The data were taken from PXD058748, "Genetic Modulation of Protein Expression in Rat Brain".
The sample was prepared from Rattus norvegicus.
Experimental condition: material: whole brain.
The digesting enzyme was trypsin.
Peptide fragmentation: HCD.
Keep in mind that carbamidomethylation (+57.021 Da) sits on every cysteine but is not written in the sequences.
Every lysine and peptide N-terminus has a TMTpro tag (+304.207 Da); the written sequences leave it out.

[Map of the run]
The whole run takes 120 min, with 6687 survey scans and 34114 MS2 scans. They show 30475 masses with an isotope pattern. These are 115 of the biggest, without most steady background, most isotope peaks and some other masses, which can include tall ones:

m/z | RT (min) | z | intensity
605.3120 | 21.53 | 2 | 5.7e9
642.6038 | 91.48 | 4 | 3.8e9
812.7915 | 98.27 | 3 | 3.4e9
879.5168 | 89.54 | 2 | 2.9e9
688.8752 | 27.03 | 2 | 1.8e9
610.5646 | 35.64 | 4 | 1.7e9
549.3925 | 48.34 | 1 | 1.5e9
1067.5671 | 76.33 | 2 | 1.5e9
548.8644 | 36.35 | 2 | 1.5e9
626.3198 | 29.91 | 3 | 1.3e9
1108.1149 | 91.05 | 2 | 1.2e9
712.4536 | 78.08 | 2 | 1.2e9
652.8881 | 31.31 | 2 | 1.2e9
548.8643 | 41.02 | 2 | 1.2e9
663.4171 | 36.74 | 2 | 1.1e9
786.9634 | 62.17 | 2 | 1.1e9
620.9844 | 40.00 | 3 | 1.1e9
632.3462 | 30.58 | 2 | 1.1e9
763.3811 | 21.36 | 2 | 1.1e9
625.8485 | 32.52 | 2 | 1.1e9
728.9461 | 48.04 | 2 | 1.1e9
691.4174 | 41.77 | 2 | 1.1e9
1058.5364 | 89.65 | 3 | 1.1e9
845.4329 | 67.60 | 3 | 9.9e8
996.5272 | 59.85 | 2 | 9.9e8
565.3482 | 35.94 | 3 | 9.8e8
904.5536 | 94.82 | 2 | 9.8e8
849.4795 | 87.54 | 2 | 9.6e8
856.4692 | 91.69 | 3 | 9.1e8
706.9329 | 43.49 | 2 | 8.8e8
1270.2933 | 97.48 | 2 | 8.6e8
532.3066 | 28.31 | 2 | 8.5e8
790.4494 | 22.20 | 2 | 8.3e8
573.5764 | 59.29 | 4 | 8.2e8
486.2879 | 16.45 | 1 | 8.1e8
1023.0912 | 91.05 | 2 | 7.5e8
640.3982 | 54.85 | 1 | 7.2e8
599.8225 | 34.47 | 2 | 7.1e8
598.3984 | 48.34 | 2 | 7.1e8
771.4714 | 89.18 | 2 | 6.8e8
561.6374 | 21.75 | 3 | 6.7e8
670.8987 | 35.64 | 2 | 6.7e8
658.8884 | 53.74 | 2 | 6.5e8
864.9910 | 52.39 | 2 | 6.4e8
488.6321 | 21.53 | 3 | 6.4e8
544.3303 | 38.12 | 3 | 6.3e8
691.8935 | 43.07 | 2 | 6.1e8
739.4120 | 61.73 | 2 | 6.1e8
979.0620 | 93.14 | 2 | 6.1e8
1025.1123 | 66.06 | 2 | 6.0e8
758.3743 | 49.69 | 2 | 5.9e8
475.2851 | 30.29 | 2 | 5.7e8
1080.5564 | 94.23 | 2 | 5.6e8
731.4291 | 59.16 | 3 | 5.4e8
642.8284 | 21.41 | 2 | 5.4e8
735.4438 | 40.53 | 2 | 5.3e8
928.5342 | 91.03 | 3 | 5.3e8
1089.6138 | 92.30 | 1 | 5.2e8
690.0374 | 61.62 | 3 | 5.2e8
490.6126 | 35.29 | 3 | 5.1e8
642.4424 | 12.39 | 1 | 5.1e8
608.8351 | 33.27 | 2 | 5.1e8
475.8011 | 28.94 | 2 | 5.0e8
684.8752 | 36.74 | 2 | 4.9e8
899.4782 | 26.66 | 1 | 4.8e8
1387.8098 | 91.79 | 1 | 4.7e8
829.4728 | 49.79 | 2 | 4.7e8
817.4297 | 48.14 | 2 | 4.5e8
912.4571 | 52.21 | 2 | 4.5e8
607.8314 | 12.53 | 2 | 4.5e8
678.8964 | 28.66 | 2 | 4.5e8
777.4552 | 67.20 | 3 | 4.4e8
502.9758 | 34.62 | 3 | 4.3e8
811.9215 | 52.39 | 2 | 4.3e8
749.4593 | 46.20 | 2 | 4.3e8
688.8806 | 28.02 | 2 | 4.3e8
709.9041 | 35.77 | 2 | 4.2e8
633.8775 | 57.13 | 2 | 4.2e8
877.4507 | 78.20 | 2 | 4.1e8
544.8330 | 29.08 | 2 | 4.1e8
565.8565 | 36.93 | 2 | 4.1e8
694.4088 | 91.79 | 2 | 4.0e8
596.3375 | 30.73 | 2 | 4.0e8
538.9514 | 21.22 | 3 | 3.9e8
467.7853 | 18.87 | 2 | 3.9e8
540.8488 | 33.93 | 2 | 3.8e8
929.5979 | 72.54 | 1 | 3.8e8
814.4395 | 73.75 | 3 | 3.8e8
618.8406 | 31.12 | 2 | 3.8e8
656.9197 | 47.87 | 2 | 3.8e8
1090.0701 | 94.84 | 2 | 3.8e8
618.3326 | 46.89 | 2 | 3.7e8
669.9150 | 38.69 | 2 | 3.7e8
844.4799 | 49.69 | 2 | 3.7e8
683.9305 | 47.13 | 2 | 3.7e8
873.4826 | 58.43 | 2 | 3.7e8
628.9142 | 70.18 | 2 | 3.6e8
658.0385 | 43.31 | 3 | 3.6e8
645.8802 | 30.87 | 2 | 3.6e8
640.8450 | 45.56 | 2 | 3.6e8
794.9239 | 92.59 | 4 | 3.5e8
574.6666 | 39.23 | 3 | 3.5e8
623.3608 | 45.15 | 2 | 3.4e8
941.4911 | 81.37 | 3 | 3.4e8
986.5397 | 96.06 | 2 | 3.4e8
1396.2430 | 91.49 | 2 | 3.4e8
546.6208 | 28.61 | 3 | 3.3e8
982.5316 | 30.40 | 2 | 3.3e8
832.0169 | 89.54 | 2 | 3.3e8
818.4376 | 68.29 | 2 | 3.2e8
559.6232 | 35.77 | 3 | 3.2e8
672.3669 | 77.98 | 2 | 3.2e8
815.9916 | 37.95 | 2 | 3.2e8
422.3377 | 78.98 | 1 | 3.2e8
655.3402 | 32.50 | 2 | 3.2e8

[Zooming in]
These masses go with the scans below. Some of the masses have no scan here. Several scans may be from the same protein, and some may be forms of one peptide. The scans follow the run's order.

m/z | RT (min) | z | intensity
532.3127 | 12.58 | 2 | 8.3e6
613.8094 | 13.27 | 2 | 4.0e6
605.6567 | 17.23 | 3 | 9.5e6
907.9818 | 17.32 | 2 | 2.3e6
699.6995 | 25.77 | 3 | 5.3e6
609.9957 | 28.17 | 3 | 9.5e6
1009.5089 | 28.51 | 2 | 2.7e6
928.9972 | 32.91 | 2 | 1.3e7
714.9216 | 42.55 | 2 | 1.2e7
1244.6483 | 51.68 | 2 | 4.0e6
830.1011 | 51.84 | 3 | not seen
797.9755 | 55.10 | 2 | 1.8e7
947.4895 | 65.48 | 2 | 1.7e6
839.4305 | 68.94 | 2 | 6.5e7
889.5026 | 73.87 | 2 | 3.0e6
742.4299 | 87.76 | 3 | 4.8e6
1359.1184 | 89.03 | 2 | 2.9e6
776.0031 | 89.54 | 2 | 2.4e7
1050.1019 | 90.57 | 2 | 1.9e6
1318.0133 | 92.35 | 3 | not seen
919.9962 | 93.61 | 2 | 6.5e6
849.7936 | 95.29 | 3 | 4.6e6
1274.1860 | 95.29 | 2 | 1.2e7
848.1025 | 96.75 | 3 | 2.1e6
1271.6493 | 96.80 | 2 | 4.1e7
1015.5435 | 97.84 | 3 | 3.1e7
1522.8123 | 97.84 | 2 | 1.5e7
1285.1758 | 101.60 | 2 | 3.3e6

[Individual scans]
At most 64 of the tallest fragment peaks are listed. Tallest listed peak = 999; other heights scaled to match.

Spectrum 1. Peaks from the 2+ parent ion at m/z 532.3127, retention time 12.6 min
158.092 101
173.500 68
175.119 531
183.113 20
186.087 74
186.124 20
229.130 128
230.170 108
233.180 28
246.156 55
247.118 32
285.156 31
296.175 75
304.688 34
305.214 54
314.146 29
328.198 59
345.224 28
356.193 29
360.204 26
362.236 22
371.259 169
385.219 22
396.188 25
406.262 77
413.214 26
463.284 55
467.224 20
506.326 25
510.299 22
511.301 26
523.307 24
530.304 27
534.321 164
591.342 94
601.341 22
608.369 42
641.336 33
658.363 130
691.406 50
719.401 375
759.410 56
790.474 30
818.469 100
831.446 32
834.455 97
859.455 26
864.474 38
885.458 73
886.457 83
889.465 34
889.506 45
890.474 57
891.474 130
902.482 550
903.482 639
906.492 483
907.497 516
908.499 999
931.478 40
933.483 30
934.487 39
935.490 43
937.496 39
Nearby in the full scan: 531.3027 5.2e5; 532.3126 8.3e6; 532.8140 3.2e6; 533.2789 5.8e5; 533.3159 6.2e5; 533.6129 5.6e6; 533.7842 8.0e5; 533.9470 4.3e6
Peak identities:
175.119  y1 +R
246.156  y2 +A
345.224  y3 +V
530.304  y5 +GQ
601.341  y6 +A
658.363  y7 +G
406.262  b1 +T
463.284  b2 +G
534.321  b3 +A
591.342  b4 +G
719.401  b5 +Q
818.469  b6 +V
889.506  b7 +A
158.092  y1-NH3
229.130  y2-NH3
328.198  y3-NH3
641.336  y7-NH3
506.326  a3
691.406  a5
790.474  a6
523.307  parent-H2O 2+
186.087  int. GAG
285.156  int. GQV
314.146  int. GAGQ
356.193  int. AGQV
305.214  intact tag
Candidate peptides:
  TGAGQVAR	confident

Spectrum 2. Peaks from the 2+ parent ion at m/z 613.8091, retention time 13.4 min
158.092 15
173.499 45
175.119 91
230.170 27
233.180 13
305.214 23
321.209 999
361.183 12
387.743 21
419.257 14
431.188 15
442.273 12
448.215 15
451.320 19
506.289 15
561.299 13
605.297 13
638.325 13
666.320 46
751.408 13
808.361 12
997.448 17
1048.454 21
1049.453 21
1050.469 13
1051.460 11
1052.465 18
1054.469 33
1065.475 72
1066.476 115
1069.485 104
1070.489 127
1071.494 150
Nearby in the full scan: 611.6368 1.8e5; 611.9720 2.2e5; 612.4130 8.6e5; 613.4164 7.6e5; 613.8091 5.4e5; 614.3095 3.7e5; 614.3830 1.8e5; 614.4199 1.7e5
Peak identities:
175.119  y1 +R
361.183  y3 +GE
448.215  y4 +S
561.299  y5 +I
808.361  y7 +SC
419.257  b1 +N
506.289  b2 +S
666.320  b3 +C
158.092  y1-NH3
431.188  y4-NH3
638.325  a3
605.297  parent-NH3 2+
305.214  intact tag
Candidate peptides:
  NSCISGER	probable

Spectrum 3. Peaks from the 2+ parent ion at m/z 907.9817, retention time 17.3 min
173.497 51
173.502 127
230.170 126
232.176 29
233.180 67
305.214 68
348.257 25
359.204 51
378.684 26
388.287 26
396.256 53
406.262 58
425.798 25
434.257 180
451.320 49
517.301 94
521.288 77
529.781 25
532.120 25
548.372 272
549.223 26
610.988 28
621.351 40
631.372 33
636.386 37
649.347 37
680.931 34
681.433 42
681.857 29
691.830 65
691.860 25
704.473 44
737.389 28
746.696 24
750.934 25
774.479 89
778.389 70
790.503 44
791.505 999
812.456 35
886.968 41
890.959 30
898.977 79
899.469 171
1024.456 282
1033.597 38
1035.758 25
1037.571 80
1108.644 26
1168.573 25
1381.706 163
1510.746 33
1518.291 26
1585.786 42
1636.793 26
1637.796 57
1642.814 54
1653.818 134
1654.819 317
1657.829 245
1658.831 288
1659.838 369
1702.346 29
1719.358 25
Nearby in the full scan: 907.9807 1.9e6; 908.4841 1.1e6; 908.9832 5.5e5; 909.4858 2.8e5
Peak identities:
451.320  y1 +K
548.372  y2 +P
704.473  y3 +R
791.505  y4 +S
1037.571  y6 +MD
1381.706  y9 +SQE
434.257  b1 +E
521.288  b2 +S
649.347  b3 +Q
778.389  b4 +E
1024.456  b6 +MD
774.479  y4-NH3
406.262  a1
621.351  a3
898.977  parent-H2O 2+
899.469  parent-NH3 2+
305.214  intact tag
Candidate peptides:
  ESQEMDSRPK	confident

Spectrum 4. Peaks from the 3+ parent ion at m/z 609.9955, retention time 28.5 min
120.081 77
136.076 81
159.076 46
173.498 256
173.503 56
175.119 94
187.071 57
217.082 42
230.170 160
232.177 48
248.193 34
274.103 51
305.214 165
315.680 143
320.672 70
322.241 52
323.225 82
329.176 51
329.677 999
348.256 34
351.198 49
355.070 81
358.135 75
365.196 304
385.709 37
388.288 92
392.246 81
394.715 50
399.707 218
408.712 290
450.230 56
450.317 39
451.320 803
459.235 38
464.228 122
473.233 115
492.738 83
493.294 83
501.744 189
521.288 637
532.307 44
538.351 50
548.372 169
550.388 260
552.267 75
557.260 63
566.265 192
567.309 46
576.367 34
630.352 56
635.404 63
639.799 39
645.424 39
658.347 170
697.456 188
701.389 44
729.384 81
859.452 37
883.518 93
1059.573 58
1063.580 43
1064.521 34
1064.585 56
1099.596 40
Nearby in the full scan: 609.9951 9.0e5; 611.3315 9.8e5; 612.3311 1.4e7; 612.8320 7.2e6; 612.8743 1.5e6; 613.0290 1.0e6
Peak identities:
451.320  y1 +K
550.388  y2 +V
697.456  y3 +F
883.518  y5 +GE
1099.596  y7 +SE
392.246  b1 +S
521.288  b2 +E
658.347  b3 +H
329.677  b3 2+
729.384  b4 +A
365.196  b4 2+
408.712  b5 2+ +S
473.233  b6 2+ +E
501.744  b7 2+ +G
566.265  b8 2+ +E
639.799  b9 2+ +F
320.672  b3-H2O 2+
399.707  b5-H2O 2+
464.228  b6-H2O 2+
492.738  b7-H2O 2+
557.260  b8-H2O 2+
493.294  a2
630.352  a3
701.389  a4
159.076  int. AS
187.071  int. EG
217.082  int. SE
274.103  int. SEG
120.081  imm(F)
305.214  intact tag
Candidate peptides:
  SEHASEGEFVK	confident

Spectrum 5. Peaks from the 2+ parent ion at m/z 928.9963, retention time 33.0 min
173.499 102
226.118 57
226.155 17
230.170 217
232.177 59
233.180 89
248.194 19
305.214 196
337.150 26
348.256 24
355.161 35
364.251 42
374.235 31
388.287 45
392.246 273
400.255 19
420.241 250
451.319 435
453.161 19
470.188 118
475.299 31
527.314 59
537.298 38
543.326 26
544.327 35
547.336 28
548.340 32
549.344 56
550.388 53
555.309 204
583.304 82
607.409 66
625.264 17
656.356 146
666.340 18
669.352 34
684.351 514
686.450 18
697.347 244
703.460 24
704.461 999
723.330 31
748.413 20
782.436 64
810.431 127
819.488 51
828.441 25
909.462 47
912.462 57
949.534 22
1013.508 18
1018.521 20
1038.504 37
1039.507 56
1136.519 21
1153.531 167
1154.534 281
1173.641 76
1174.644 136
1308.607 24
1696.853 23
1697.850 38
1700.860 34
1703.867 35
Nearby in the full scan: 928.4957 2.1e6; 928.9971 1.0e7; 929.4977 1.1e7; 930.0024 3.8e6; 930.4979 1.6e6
Peak identities:
451.319  y1 +K
550.388  y2 +V
607.409  y3 +G
704.461  y4 +P
819.488  y5 +D
1173.641  y8 +PQE
392.246  b1 +S
555.309  b2 +Y
684.351  b3 +E
909.462  b5 +PQ
1038.504  b6 +E
1153.531  b7 +D
686.450  y4-H2O
537.298  b2-H2O
666.340  b3-H2O
364.251  a1
527.314  a2
656.356  a3
226.118  int. PQ
337.150  int. EPQ-H2O
355.161  int. EPQ
470.188  int. PQED
305.214  intact tag
Candidate peptides:
  SYEPQEDPGVK	confident

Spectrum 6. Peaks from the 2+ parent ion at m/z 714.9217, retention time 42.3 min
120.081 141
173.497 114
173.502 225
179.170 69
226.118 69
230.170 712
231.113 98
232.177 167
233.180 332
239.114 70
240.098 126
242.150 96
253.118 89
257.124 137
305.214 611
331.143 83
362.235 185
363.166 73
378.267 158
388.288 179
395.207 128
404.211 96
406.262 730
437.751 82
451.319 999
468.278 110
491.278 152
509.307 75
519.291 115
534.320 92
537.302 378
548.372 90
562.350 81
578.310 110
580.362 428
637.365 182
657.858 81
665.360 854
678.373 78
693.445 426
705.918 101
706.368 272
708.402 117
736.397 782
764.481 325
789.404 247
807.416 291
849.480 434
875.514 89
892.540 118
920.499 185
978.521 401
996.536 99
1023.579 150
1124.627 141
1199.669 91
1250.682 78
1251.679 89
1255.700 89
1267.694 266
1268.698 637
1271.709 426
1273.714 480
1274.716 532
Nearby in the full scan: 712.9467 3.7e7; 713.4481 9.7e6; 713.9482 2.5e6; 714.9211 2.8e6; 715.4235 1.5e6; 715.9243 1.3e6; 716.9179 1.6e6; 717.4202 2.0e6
Peak identities:
451.319  y1 +K
580.362  y2 +E
693.445  y3 +L
764.481  y4 +A
892.540  y5 +Q
1023.579  y6 +M
406.262  b1 +T
537.302  b2 +M
665.360  b3 +Q
736.397  b4 +A
849.480  b5 +L
978.521  b6 +E
562.350  y2-H2O
875.514  y5-NH3
519.291  b2-H2O
378.267  a1
509.307  a2
637.365  a3
708.402  a4
705.918  parent-H2O 2+
331.143  int. MQA
305.214  intact tag
Candidate peptides:
  TMQALEK	confident

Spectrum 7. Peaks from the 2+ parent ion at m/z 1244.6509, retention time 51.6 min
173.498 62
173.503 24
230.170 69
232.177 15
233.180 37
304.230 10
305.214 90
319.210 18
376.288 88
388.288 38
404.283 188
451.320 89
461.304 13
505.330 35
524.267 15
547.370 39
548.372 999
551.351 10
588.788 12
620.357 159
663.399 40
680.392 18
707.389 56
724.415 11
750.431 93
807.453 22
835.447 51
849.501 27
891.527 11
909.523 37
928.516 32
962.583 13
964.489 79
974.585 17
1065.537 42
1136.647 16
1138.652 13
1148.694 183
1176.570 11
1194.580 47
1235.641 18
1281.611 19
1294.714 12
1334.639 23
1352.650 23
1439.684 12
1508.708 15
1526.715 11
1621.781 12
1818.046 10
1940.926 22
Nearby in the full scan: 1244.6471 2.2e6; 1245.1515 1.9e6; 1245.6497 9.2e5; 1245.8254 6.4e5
Peak identities:
451.320  y1 +K
548.372  y2 +P
663.399  y3 +D
750.431  y4 +S
849.501  y5 +V
962.583  y6 +L
1136.647  y8 +SS
1294.714  y10 +SA
404.283  b1 +V
505.330  b2 +T
620.357  b3 +D
707.389  b4 +S
835.447  b5 +Q
964.489  b6 +E
1065.537  b7 +T
1194.580  b8 +E
1281.611  b9 +S
1352.650  b10 +A
1439.684  b11 +S
1526.715  b12 +S
1940.926  b16
1176.570  b8-H2O
1334.639  b10-H2O
1508.708  b12-H2O
1621.781  b13-H2O
376.288  a1
807.453  a5
1235.641  parent-H2O 2+
305.214  intact tag
Candidate peptides:
  VTDSQETESASSLVSDPK	confident

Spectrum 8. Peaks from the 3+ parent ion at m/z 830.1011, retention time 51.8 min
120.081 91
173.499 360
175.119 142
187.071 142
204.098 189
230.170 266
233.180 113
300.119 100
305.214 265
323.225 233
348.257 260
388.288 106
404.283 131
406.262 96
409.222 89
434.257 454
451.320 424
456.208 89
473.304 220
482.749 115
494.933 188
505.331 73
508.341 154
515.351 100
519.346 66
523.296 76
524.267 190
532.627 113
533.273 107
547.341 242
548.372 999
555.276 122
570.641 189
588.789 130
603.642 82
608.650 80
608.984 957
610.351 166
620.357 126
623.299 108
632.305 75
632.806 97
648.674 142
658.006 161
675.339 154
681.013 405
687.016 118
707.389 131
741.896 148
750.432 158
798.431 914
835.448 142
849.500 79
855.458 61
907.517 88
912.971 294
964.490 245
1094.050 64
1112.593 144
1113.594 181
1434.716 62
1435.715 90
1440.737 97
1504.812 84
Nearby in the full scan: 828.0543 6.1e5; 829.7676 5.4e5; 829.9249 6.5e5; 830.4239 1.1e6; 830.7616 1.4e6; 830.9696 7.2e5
The same neutral mass as scan 7, in a different charge state and at about the same time. Shared peaks include scan 7's b3, b4, b5, b6, y1, y2, y4 and y5.
Peak identities:
451.320  y1 +K
548.372  y2 +P
750.432  y4 +SD
849.500  y5 +V
404.283  b1 +V
505.331  b2 +T
620.357  b3 +D
707.389  b4 +S
835.448  b5 +Q
964.490  b6 +E
300.119  int. SDP
305.214  intact tag
Candidate peptides:
  VTDSQETESASSLVSDPK	confident

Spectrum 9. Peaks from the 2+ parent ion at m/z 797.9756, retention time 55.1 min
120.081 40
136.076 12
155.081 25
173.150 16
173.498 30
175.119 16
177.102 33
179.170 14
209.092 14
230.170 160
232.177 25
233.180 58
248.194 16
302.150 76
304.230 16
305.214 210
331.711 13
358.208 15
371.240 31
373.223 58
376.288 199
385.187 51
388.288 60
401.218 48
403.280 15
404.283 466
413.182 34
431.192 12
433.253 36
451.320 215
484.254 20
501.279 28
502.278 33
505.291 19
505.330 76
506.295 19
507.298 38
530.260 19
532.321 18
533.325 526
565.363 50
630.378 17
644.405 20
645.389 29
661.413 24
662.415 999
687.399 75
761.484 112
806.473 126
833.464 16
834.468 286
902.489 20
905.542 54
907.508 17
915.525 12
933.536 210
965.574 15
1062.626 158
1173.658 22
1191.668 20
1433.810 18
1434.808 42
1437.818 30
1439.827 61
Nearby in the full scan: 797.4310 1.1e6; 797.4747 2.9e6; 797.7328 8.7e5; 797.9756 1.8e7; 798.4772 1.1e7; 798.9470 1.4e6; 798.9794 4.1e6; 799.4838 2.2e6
Peak identities:
451.320  y1 +K
565.363  y2 +N
662.415  y3 +P
761.484  y4 +V
965.574  y6 +GF
1062.626  y7 +P
1191.668  y8 +E
404.283  b1 +V
533.325  b2 +E
630.378  b3 +P
687.399  b4 +G
834.468  b5 +F
933.536  b6 +V
644.405  y3-H2O
645.389  y3-NH3
1173.658  y8-H2O
915.525  b6-H2O
376.288  a1
505.330  a2
806.473  a5
905.542  a6
155.081  int. PG
302.150  int. PGF
401.218  int. PGFV
431.192  int. EPGF
120.081  imm(F)
305.214  intact tag
Candidate peptides:
  VEPGFVPNK	confident

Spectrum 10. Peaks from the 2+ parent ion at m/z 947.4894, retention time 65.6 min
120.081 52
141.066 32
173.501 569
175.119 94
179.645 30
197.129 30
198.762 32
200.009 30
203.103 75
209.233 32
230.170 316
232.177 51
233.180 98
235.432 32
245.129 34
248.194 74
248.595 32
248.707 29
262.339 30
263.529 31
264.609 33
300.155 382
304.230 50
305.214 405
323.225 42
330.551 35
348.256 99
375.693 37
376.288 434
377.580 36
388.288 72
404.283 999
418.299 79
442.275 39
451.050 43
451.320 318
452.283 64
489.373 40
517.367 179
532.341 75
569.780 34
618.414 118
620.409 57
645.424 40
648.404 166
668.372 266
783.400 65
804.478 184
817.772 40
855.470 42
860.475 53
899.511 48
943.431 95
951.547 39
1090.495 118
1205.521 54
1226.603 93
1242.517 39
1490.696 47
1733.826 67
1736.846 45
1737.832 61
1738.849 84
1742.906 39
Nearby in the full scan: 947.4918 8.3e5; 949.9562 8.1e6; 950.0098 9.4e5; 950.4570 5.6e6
Peak identities:
451.320  y1 +K
668.372  y3 +GC
783.400  y4 +D
943.431  y5 +C
1090.495  y6 +F
1205.521  y7 +D
1490.696  y10 +LTA
404.283  b1 +V
517.367  b2 +L
618.414  b3 +T
804.478  b5 +AD
951.547  b6 +F
1226.603  b8 +CD
376.288  a1
489.373  a2
120.081  imm(F)
305.214  intact tag
Candidate peptides:
  VLTADFCDGCK	confident

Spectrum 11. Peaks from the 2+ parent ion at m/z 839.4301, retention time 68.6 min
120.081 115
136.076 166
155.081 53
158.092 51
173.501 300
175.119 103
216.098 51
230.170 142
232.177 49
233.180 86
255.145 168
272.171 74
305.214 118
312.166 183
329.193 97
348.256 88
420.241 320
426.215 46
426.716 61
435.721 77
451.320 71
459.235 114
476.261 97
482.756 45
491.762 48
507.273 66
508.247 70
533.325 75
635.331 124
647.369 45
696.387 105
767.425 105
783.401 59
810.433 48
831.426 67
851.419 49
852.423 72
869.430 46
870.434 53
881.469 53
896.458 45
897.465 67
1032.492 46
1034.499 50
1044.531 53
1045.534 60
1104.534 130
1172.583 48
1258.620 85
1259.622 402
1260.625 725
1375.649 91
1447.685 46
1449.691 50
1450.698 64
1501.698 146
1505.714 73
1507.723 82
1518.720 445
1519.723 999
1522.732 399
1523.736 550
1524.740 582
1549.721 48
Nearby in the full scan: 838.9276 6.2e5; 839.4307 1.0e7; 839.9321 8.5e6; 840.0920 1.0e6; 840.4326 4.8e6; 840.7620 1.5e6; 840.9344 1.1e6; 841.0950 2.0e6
Peak identities:
175.119  y1 +R
272.171  y2 +P
329.193  y3 +G
476.261  y4 +F
896.458  y8
1258.620  y11 +SQF
420.241  b1 +D
507.273  b2 +S
635.331  b3 +Q
869.430  b5 +FS
1032.492  b6 +Y
158.092  y1-NH3
255.145  y2-NH3
312.166  y3-NH3
459.235  y4-NH3
851.419  b5-H2O
120.081  imm(F)
136.076  imm(Y)
305.214  intact tag
Candidate peptides:
  DSQFSYAVFGPR	confident

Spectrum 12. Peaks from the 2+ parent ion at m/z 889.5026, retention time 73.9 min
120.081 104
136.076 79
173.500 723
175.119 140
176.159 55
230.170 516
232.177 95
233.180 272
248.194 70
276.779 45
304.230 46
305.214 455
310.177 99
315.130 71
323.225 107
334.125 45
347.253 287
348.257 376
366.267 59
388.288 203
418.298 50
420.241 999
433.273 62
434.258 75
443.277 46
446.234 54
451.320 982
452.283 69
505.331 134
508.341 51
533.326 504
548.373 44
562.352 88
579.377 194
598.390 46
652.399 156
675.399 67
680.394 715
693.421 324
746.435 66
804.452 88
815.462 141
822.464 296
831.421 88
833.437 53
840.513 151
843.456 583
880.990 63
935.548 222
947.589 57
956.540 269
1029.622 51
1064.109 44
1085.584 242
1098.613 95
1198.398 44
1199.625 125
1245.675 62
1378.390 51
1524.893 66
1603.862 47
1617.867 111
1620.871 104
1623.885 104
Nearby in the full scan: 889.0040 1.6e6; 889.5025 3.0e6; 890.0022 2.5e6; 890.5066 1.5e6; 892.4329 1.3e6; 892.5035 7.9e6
Peak identities:
451.320  y1 +K
579.377  y2 +Q
693.421  y3 +N
822.464  y4 +E
935.548  y5 +I
1098.613  y6 +Y
1245.675  y7 +F
420.241  b1 +D
533.326  b2 +I
680.394  b3 +F
843.456  b4 +Y
956.540  b5 +I
1085.584  b6 +E
1199.625  b7 +N
562.352  y2-NH3
804.452  y4-H2O
505.331  a2
652.399  a3
815.462  a4
880.990  parent-NH3 2+
120.081  imm(F)
136.076  imm(Y)
305.214  intact tag
Candidate peptides:
  DIFYIENQK	confident

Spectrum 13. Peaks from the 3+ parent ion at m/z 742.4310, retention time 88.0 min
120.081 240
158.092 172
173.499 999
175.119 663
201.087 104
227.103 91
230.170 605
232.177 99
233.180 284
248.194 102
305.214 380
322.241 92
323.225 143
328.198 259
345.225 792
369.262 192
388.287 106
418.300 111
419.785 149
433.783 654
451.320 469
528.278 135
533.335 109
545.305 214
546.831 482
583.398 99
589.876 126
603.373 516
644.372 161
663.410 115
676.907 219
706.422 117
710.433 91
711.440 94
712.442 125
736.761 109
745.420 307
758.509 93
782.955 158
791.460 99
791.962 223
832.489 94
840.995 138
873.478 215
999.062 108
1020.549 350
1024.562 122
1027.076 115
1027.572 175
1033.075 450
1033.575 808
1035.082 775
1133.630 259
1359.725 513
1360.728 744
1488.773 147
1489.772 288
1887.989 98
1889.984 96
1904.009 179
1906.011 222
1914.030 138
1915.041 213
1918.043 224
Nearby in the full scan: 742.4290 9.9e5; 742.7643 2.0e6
Peak identities:
175.119  y1 +R
345.225  y3 +GL
545.305  y5 +AE
644.372  y6 +V
745.420  y7 +T
873.478  y8 +Q
1020.549  y9 +F
1133.630  y10 +L
1359.725  y12 +PE
1488.773  y13 +E
369.262  b1 2+ +K
433.783  b2 2+ +E
546.831  b4 2+ +PE
603.373  b5 2+ +L
676.907  b6 2+ +F
791.460  b8 2+ +QT
840.995  b9 2+ +V
158.092  y1-NH3
328.198  y3-NH3
528.278  y5-NH3
832.489  b9-NH3 2+
736.761  parent-NH3 3+
201.087  int. AE
227.103  int. EP
120.081  imm(F)
305.214  intact tag
1360.728  y12 iso1
Candidate peptides:
  KEPELFQTVAEGLR	confident

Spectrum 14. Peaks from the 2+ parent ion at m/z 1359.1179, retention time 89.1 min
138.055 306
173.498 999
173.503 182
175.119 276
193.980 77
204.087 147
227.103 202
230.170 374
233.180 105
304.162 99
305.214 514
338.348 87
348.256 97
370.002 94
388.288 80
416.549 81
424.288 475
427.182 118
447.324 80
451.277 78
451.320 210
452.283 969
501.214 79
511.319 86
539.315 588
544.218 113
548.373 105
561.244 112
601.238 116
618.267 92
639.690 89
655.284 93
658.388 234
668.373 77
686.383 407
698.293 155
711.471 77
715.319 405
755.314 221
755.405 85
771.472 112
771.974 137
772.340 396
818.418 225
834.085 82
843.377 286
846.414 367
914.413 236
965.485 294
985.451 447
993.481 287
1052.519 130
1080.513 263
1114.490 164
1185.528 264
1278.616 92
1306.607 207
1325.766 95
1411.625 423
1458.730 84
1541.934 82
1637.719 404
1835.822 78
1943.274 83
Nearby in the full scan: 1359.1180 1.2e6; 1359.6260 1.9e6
Peak identities:
175.119  y1 +R
304.162  y2 +E
561.244  y4 +PC
618.267  y5 +G
715.319  y6 +P
772.340  y7 +G
843.377  y8 +A
914.413  y9 +A
985.451  y10 +A
1114.490  y11 +E
1185.528  y12 +A
1411.625  y14 +PE
1637.719  y16 +PE
452.283  b1 +F
539.315  b2 +S
686.383  b3 +F
846.414  b4 +C
993.481  b5 +F
1080.513  b6 +S
1306.607  b8 +PE
544.218  y4-NH3
601.238  y5-NH3
698.293  y6-NH3
755.314  y7-NH3
668.373  b3-H2O
424.288  a1
511.319  a2
658.388  a3
818.418  a4
965.485  a5
1052.519  a6
1278.616  a8
227.103  int. PE
427.182  int. EPEA
305.214  intact tag
Candidate peptides:
  FSFCFSPEPEAEAAAGPGPCER	confident

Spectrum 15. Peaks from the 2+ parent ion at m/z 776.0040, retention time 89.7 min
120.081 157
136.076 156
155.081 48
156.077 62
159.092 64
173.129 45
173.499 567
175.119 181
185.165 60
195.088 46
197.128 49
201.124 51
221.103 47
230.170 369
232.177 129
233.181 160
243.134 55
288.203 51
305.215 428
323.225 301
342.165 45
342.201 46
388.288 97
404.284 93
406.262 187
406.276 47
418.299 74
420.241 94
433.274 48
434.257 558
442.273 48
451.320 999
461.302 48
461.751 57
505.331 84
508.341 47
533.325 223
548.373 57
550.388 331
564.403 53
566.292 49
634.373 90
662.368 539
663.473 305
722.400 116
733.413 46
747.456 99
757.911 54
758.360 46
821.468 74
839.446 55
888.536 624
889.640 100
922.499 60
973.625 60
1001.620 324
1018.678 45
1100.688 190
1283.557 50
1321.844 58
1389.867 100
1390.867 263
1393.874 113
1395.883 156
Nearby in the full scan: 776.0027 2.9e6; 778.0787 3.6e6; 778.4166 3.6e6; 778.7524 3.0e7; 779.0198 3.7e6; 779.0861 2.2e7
Peak identities:
451.320  y1 +K
550.388  y2 +V
663.473  y3 +L
889.640  y5 +LI
1018.678  y6 +E
434.257  b1 +E
533.325  b2 +V
662.368  b3 +E
888.536  b5 +LI
1001.620  b6 +L
1100.688  b7 +V
406.262  a1
505.331  a2
634.373  a3
973.625  a6
243.134  int. EL
342.201  int. VEL
305.215  intact tag
Candidate peptides:
  EVELILVK	probable

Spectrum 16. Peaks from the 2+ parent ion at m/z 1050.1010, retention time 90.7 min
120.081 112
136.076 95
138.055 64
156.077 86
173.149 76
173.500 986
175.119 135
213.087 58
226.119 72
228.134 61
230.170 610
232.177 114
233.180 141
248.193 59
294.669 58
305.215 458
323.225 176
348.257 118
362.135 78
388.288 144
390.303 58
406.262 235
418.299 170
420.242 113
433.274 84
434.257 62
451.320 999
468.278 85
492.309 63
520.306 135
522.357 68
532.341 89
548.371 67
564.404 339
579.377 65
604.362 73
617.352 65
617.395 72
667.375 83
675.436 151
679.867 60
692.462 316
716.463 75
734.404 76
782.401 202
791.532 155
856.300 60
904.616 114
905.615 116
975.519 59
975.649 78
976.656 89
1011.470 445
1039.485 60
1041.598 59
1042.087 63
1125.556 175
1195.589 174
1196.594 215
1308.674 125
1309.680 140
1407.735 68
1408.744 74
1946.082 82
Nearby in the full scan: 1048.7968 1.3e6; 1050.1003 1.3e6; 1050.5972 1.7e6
Peak identities:
451.320  y1 +K
564.404  y2 +L
692.462  y3 +Q
791.532  y4 +V
904.616  y5 +L
975.649  y6 +A
406.262  b1 +T
520.306  b2 +N
667.375  b3 +F
782.401  b4 +D
1011.470  b6 +ND
1195.589  b8 +IA
1308.674  b9 +L
1407.735  b10 +V
675.436  y3-NH3
492.309  a2
1041.598  parent-NH3 2+
120.081  imm(F)
305.215  intact tag
905.615  y5 iso1
976.656  y6 iso1
1196.594  b8 iso1
1309.680  b9 iso1
1408.744  b10 iso1
Candidate peptides:
  TNFDNDIALVQLK	confident

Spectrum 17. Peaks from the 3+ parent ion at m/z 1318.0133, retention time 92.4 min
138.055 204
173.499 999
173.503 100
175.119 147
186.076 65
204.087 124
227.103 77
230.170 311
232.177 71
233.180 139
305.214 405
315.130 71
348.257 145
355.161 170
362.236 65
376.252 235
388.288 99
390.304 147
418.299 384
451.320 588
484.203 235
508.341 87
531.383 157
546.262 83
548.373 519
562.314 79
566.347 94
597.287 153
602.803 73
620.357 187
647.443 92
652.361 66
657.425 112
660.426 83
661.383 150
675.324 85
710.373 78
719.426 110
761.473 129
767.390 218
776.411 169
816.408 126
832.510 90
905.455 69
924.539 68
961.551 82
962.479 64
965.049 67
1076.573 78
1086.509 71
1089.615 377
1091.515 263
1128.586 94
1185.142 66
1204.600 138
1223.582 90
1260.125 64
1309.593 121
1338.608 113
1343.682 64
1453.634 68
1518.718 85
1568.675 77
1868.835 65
Peak identities:
451.320  y1 +K
548.373  y2 +P
647.443  y3 +V
362.236  b1 +G
562.314  b3 +EA
661.383  b4 +V
776.411  b5 +D
905.455  b6 +E
962.479  b7 +G
1091.515  b8 +E
1204.600  b9 +I
1518.718  b12 +AEN
315.130  int. AEN
355.161  int. PEQ
484.203  int. PEQE
597.287  int. PEQEI
710.373  int. PEQEIL
305.214  intact tag
Candidate peptides:
  GEAVDEGEIAENLPEQEILIQSVCETM[+15.9949]VPK	probable

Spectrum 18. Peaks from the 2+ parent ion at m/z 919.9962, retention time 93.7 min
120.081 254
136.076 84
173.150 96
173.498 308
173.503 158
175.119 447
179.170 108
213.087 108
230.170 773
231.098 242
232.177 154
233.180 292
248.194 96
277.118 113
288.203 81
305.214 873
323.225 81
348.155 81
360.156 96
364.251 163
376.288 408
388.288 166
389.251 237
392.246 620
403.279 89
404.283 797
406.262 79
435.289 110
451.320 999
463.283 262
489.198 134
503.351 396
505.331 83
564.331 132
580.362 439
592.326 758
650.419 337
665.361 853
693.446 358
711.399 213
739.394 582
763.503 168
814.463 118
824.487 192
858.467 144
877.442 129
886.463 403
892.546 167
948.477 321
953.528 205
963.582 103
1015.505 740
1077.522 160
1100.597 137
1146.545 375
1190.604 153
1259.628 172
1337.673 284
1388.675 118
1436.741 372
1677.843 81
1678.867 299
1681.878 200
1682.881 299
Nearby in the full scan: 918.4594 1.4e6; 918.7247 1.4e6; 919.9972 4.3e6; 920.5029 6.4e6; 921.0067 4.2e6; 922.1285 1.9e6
Peak identities:
451.320  y1 +K
580.362  y2 +E
693.446  y3 +L
824.487  y4 +M
953.528  y5 +E
1100.597  y6 +F
392.246  b1 +S
463.283  b2 +A
592.326  b3 +E
739.394  b4 +F
886.463  b5 +F
1015.505  b6 +E
1146.545  b7 +M
1259.628  b8 +L
1388.675  b9 +E
364.251  a1
435.289  a2
564.331  a3
711.399  a4
858.467  a5
348.155  int. AEF
120.081  imm(F)
305.214  intact tag
Candidate peptides:
  SAEFFEMLEK	confident

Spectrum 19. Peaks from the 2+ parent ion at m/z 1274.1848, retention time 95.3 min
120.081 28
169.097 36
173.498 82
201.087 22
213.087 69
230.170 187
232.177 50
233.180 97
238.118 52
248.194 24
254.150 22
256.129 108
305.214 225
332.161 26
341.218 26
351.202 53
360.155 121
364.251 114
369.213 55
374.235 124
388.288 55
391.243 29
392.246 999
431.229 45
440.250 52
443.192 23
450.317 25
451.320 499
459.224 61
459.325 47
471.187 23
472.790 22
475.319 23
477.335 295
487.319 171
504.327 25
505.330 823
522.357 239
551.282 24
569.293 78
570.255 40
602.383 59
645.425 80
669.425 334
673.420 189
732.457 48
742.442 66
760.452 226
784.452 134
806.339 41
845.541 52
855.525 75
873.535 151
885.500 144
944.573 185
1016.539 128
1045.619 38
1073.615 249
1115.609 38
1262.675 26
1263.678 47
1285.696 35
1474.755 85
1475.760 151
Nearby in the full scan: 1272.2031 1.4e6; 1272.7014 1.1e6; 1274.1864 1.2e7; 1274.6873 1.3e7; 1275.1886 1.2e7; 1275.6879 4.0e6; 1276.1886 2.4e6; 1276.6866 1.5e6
Peak identities:
451.320  y1 +K
522.357  y2 +A
669.425  y3 +F
784.452  y4 +D
885.500  y5 +T
1016.539  y6 +M
1115.609  y7 +V
1262.675  y8 +F
1474.755  y10 +PD
392.246  b1 +S
505.330  b2 +L
602.383  b3 +P
673.420  b4 +A
760.452  b5 +S
873.535  b6 +L
944.573  b7 +A
1073.615  b8 +E
1285.696  b10 +PD
487.319  b2-H2O
742.442  b5-H2O
855.525  b6-H2O
364.251  a1
477.335  a2
645.425  a4
732.457  a5
845.541  a6
1045.619  a8
169.097  int. PA
201.087  int. AE
213.087  int. PD
238.118  int. PAS-H2O
256.129  int. PAS
360.155  int. PDF
369.213  int. LPAS
440.250  int. PASLA
459.224  int. PDFV
569.293  int. PASLAE
120.081  imm(F)
305.214  intact tag
1475.760  y10 iso1
Candidate peptides:
  SLPASLAEPDFVMTDFAK	confident

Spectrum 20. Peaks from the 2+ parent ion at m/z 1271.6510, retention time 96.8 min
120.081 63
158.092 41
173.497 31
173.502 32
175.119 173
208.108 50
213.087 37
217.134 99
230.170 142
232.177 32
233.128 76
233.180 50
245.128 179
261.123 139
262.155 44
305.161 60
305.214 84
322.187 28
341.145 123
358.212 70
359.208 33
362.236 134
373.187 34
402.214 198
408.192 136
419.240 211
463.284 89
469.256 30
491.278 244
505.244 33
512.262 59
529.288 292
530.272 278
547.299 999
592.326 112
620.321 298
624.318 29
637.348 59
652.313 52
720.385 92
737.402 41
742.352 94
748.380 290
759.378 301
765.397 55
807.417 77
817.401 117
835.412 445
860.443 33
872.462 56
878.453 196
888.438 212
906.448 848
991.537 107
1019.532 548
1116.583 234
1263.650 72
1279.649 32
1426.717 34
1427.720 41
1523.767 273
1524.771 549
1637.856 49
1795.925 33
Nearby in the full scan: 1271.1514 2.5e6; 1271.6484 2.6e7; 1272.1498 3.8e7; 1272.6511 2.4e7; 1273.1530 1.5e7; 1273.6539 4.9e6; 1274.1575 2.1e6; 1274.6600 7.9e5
Peak identities:
175.119  y1 +R
322.187  y2 +F
419.240  y3 +P
547.299  y4 +Q
759.378  y6 +PD
872.462  y7 +I
1263.650  y10 +FPF
362.236  b1 +G
491.278  b2 +E
620.321  b3 +E
748.380  b4 +Q
835.412  b5 +S
906.448  b6 +A
1019.532  b7 +I
1116.583  b8 +P
1279.649  b9 +Y
1426.717  b10 +F
1523.767  b11 +P
158.092  y1-NH3
305.161  y2-NH3
402.214  y3-NH3
529.288  y4-H2O
530.272  y4-NH3
742.352  y6-NH3
817.401  b5-H2O
888.438  b6-H2O
463.284  a2
592.326  a3
720.385  a4
807.417  a5
878.453  a6
991.537  a7
213.087  int. PD
217.134  int. FP-CO
233.128  int. PY-CO
245.128  int. FP
261.123  int. PY
341.145  int. PDQ
358.212  int. PFI
373.187  int. QPF
408.192  int. PYF
505.244  int. PYFP
652.313  int. PYFPF
765.397  int. PYFPFI
120.081  imm(F)
305.214  intact tag
1427.720  b10 iso1
Candidate peptides:
  GEEQSAIPYFPFIPDQPFR	confident

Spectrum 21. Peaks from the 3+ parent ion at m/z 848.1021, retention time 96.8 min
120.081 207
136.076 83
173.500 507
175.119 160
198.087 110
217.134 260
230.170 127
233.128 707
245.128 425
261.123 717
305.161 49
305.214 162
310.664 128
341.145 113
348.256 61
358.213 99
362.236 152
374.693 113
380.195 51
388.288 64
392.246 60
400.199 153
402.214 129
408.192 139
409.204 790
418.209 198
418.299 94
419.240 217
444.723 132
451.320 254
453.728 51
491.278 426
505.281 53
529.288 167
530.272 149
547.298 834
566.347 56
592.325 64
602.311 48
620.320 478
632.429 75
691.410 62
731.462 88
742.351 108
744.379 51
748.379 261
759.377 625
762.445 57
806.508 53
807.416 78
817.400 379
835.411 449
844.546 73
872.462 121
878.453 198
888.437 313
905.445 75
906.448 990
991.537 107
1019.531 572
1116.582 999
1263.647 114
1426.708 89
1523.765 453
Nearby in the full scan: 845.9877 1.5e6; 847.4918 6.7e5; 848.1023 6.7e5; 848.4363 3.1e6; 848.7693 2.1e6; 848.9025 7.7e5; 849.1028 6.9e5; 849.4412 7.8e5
The same neutral mass as scan 20, in a different charge state and at about the same time. The peaks in common include that scan's b10, b11, y1, y3, y4, y6, y7 and y10.
Peak identities:
175.119  y1 +R
419.240  y3 +PF
547.298  y4 +Q
759.377  y6 +PD
380.195  y6 2+
872.462  y7 +I
1263.647  y10 +FPF
362.236  b1 +G
491.278  b2 +E
620.320  b3 +E
748.379  b4 +Q
835.411  b5 +S
906.448  b6 +A
1019.531  b7 +I
1116.582  b8 +P
1426.708  b10 +YF
1523.765  b11 +P
305.161  y2-NH3
402.214  y3-NH3
529.288  y4-H2O
530.272  y4-NH3
742.351  y6-NH3
602.311  b3-H2O
817.400  b5-H2O
888.437  b6-H2O
592.325  a3
807.416  a5
878.453  a6
991.537  a7
217.134  int. FP-CO
233.128  int. PY-CO
245.128  int. FP
261.123  int. PY
341.145  int. PDQ
358.213  int. PFI
408.192  int. PYF
505.281  int. FPFI
120.081  imm(F)
136.076  imm(Y)
305.214  intact tag
Candidate peptides:
  GEEQSAIPYFPFIPDQPFR	confident

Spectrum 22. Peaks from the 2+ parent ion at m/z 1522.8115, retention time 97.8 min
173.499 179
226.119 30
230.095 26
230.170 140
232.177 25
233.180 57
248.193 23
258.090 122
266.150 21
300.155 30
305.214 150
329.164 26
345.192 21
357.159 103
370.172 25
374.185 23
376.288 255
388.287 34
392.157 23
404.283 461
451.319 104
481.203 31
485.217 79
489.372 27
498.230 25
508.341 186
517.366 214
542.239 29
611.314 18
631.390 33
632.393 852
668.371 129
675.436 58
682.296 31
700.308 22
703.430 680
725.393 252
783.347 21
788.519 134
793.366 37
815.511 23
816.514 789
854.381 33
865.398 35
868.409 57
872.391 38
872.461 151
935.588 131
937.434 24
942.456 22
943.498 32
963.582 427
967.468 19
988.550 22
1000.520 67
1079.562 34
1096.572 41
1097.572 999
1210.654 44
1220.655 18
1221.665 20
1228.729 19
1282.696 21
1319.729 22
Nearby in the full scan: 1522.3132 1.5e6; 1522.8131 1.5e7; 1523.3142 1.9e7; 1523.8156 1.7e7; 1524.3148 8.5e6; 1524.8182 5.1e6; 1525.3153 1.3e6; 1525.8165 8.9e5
Peak identities:
451.319  y1 +K
508.341  y2 +G
668.371  y3 +C
725.393  y4 +G
872.461  y5 +F
943.498  y6 +A
1000.520  y7 +G
1097.572  y8 +P
1210.654  y9 +I
404.283  b1 +V
517.366  b2 +L
632.393  b3 +D
703.430  b4 +A
816.514  b5 +L
963.582  b6 +F
1220.655  b8 +PC
1319.729  b9 +V
376.288  a1
489.372  a2
675.436  a4
788.519  a5
935.588  a6
226.119  int. PGA
230.095  int. PC-CO
258.090  int. PC
300.155  int. LDA
357.159  int. PCV
485.217  int. PCVQ
542.239  int. PCVQG
305.214  intact tag
1221.665  b8 iso1
Candidate peptides:
  VLDALFPCVQGGTTAIPGAFGCGK	confident

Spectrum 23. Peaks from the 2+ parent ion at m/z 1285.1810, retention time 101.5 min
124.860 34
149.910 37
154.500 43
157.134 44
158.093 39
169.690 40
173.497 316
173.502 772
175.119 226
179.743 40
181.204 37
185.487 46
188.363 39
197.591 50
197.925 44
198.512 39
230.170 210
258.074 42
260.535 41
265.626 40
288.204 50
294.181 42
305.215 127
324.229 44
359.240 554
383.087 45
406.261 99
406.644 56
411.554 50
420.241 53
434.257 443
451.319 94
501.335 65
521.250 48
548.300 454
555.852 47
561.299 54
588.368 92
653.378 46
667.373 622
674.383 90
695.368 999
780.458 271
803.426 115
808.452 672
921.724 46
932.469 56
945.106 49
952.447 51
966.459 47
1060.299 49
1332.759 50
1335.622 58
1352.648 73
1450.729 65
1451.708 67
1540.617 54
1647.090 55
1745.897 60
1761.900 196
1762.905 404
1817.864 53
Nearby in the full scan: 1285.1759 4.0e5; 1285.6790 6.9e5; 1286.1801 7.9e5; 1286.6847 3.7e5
Peak identities:
175.119  y1 +R
288.204  y2 +I
359.240  y3 +A
561.299  y5 +SD
674.383  y6 +I
803.426  y7 +E
932.469  y8 +E
1450.729  y13
1761.900  y16 +PTI
434.257  b1 +E
548.300  b2 +N
695.368  b3 +F
808.452  b4 +I
1332.759  b9
158.093  y1-NH3
406.261  a1
667.373  a3
780.458  a4
305.215  intact tag
1762.905  y16 iso1
Candidate peptides:
  ENFIPTIVNFSAEEISDAIR	confident

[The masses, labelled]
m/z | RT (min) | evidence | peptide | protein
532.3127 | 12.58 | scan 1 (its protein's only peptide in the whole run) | TGAGQVAR | Ddrgk1 (rests on one peptide)
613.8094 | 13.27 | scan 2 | NSCISGER | Lgalsl
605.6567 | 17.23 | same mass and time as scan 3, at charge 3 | ESQEMDSRPK | Necap1
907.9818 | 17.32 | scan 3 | ESQEMDSRPK | Necap1
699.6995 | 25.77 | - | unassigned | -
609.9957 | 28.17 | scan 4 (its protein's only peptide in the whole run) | SEHASEGEFVK | Bsg (rests on one peptide)
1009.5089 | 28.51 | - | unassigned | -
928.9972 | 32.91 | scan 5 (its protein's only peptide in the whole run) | SYEPQEDPGVK | Taldo1 (rests on one peptide)
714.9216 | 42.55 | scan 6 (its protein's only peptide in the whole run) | TMQALEK | Vps28 (rests on one peptide)
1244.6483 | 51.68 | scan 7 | VTDSQETESASSLVSDPK | Ttc1
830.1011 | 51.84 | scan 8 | VTDSQETESASSLVSDPK | Ttc1
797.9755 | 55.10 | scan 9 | VEPGFVPNK | Stk32c
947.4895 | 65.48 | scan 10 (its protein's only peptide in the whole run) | VLTADFCDGCK | Adck5 (rests on one peptide)
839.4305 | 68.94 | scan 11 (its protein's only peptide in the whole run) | DSQFSYAVFGPR | Igsf8 (rests on one peptide)
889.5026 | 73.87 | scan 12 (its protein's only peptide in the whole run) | DIFYIENQK | Phax (rests on one peptide)
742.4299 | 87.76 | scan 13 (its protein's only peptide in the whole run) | KEPELFQTVAEGLR | Ehd1 (rests on one peptide)
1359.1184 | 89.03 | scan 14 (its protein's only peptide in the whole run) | FSFCFSPEPEAEAAAGPGPCER | Sqstm1 (rests on one peptide)
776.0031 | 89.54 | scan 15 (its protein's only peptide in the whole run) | EVELILVK | Slc6a3 (rests on one peptide)
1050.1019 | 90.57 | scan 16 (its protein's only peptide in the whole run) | TNFDNDIALVQLK | C1s (rests on one peptide)
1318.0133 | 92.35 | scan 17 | GEAVDEGEIAENLPEQEILIQSVCETM[+15.9949]VPK | a variant or close relative of Dync1h1
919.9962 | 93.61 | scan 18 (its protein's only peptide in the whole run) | SAEFFEMLEK | Rap1gap2 (rests on one peptide)
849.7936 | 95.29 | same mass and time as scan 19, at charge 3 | SLPASLAEPDFVMTDFAK | Uba1
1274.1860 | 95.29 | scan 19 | SLPASLAEPDFVMTDFAK | Uba1
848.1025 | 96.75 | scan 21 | GEEQSAIPYFPFIPDQPFR | Lgalsl
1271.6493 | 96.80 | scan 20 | GEEQSAIPYFPFIPDQPFR | Lgalsl
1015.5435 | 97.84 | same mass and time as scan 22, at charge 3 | VLDALFPCVQGGTTAIPGAFGCGK | Atp6v1a
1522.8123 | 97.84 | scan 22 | VLDALFPCVQGGTTAIPGAFGCGK | Atp6v1a
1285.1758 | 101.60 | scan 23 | ENFIPTIVNFSAEEISDAIR | Dync1h1

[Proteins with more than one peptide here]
- Scans 2, 20 and 21: 2 peptides of Galectin (Lgalsl, B4F7A3). These scans cover residues 271-297 of its 344 residues.
- Scans 17 and 23: 2 peptides of Cytoplasmic dynein 1 heavy chain 1 (Dync1h1, P38650) or of its close relatives.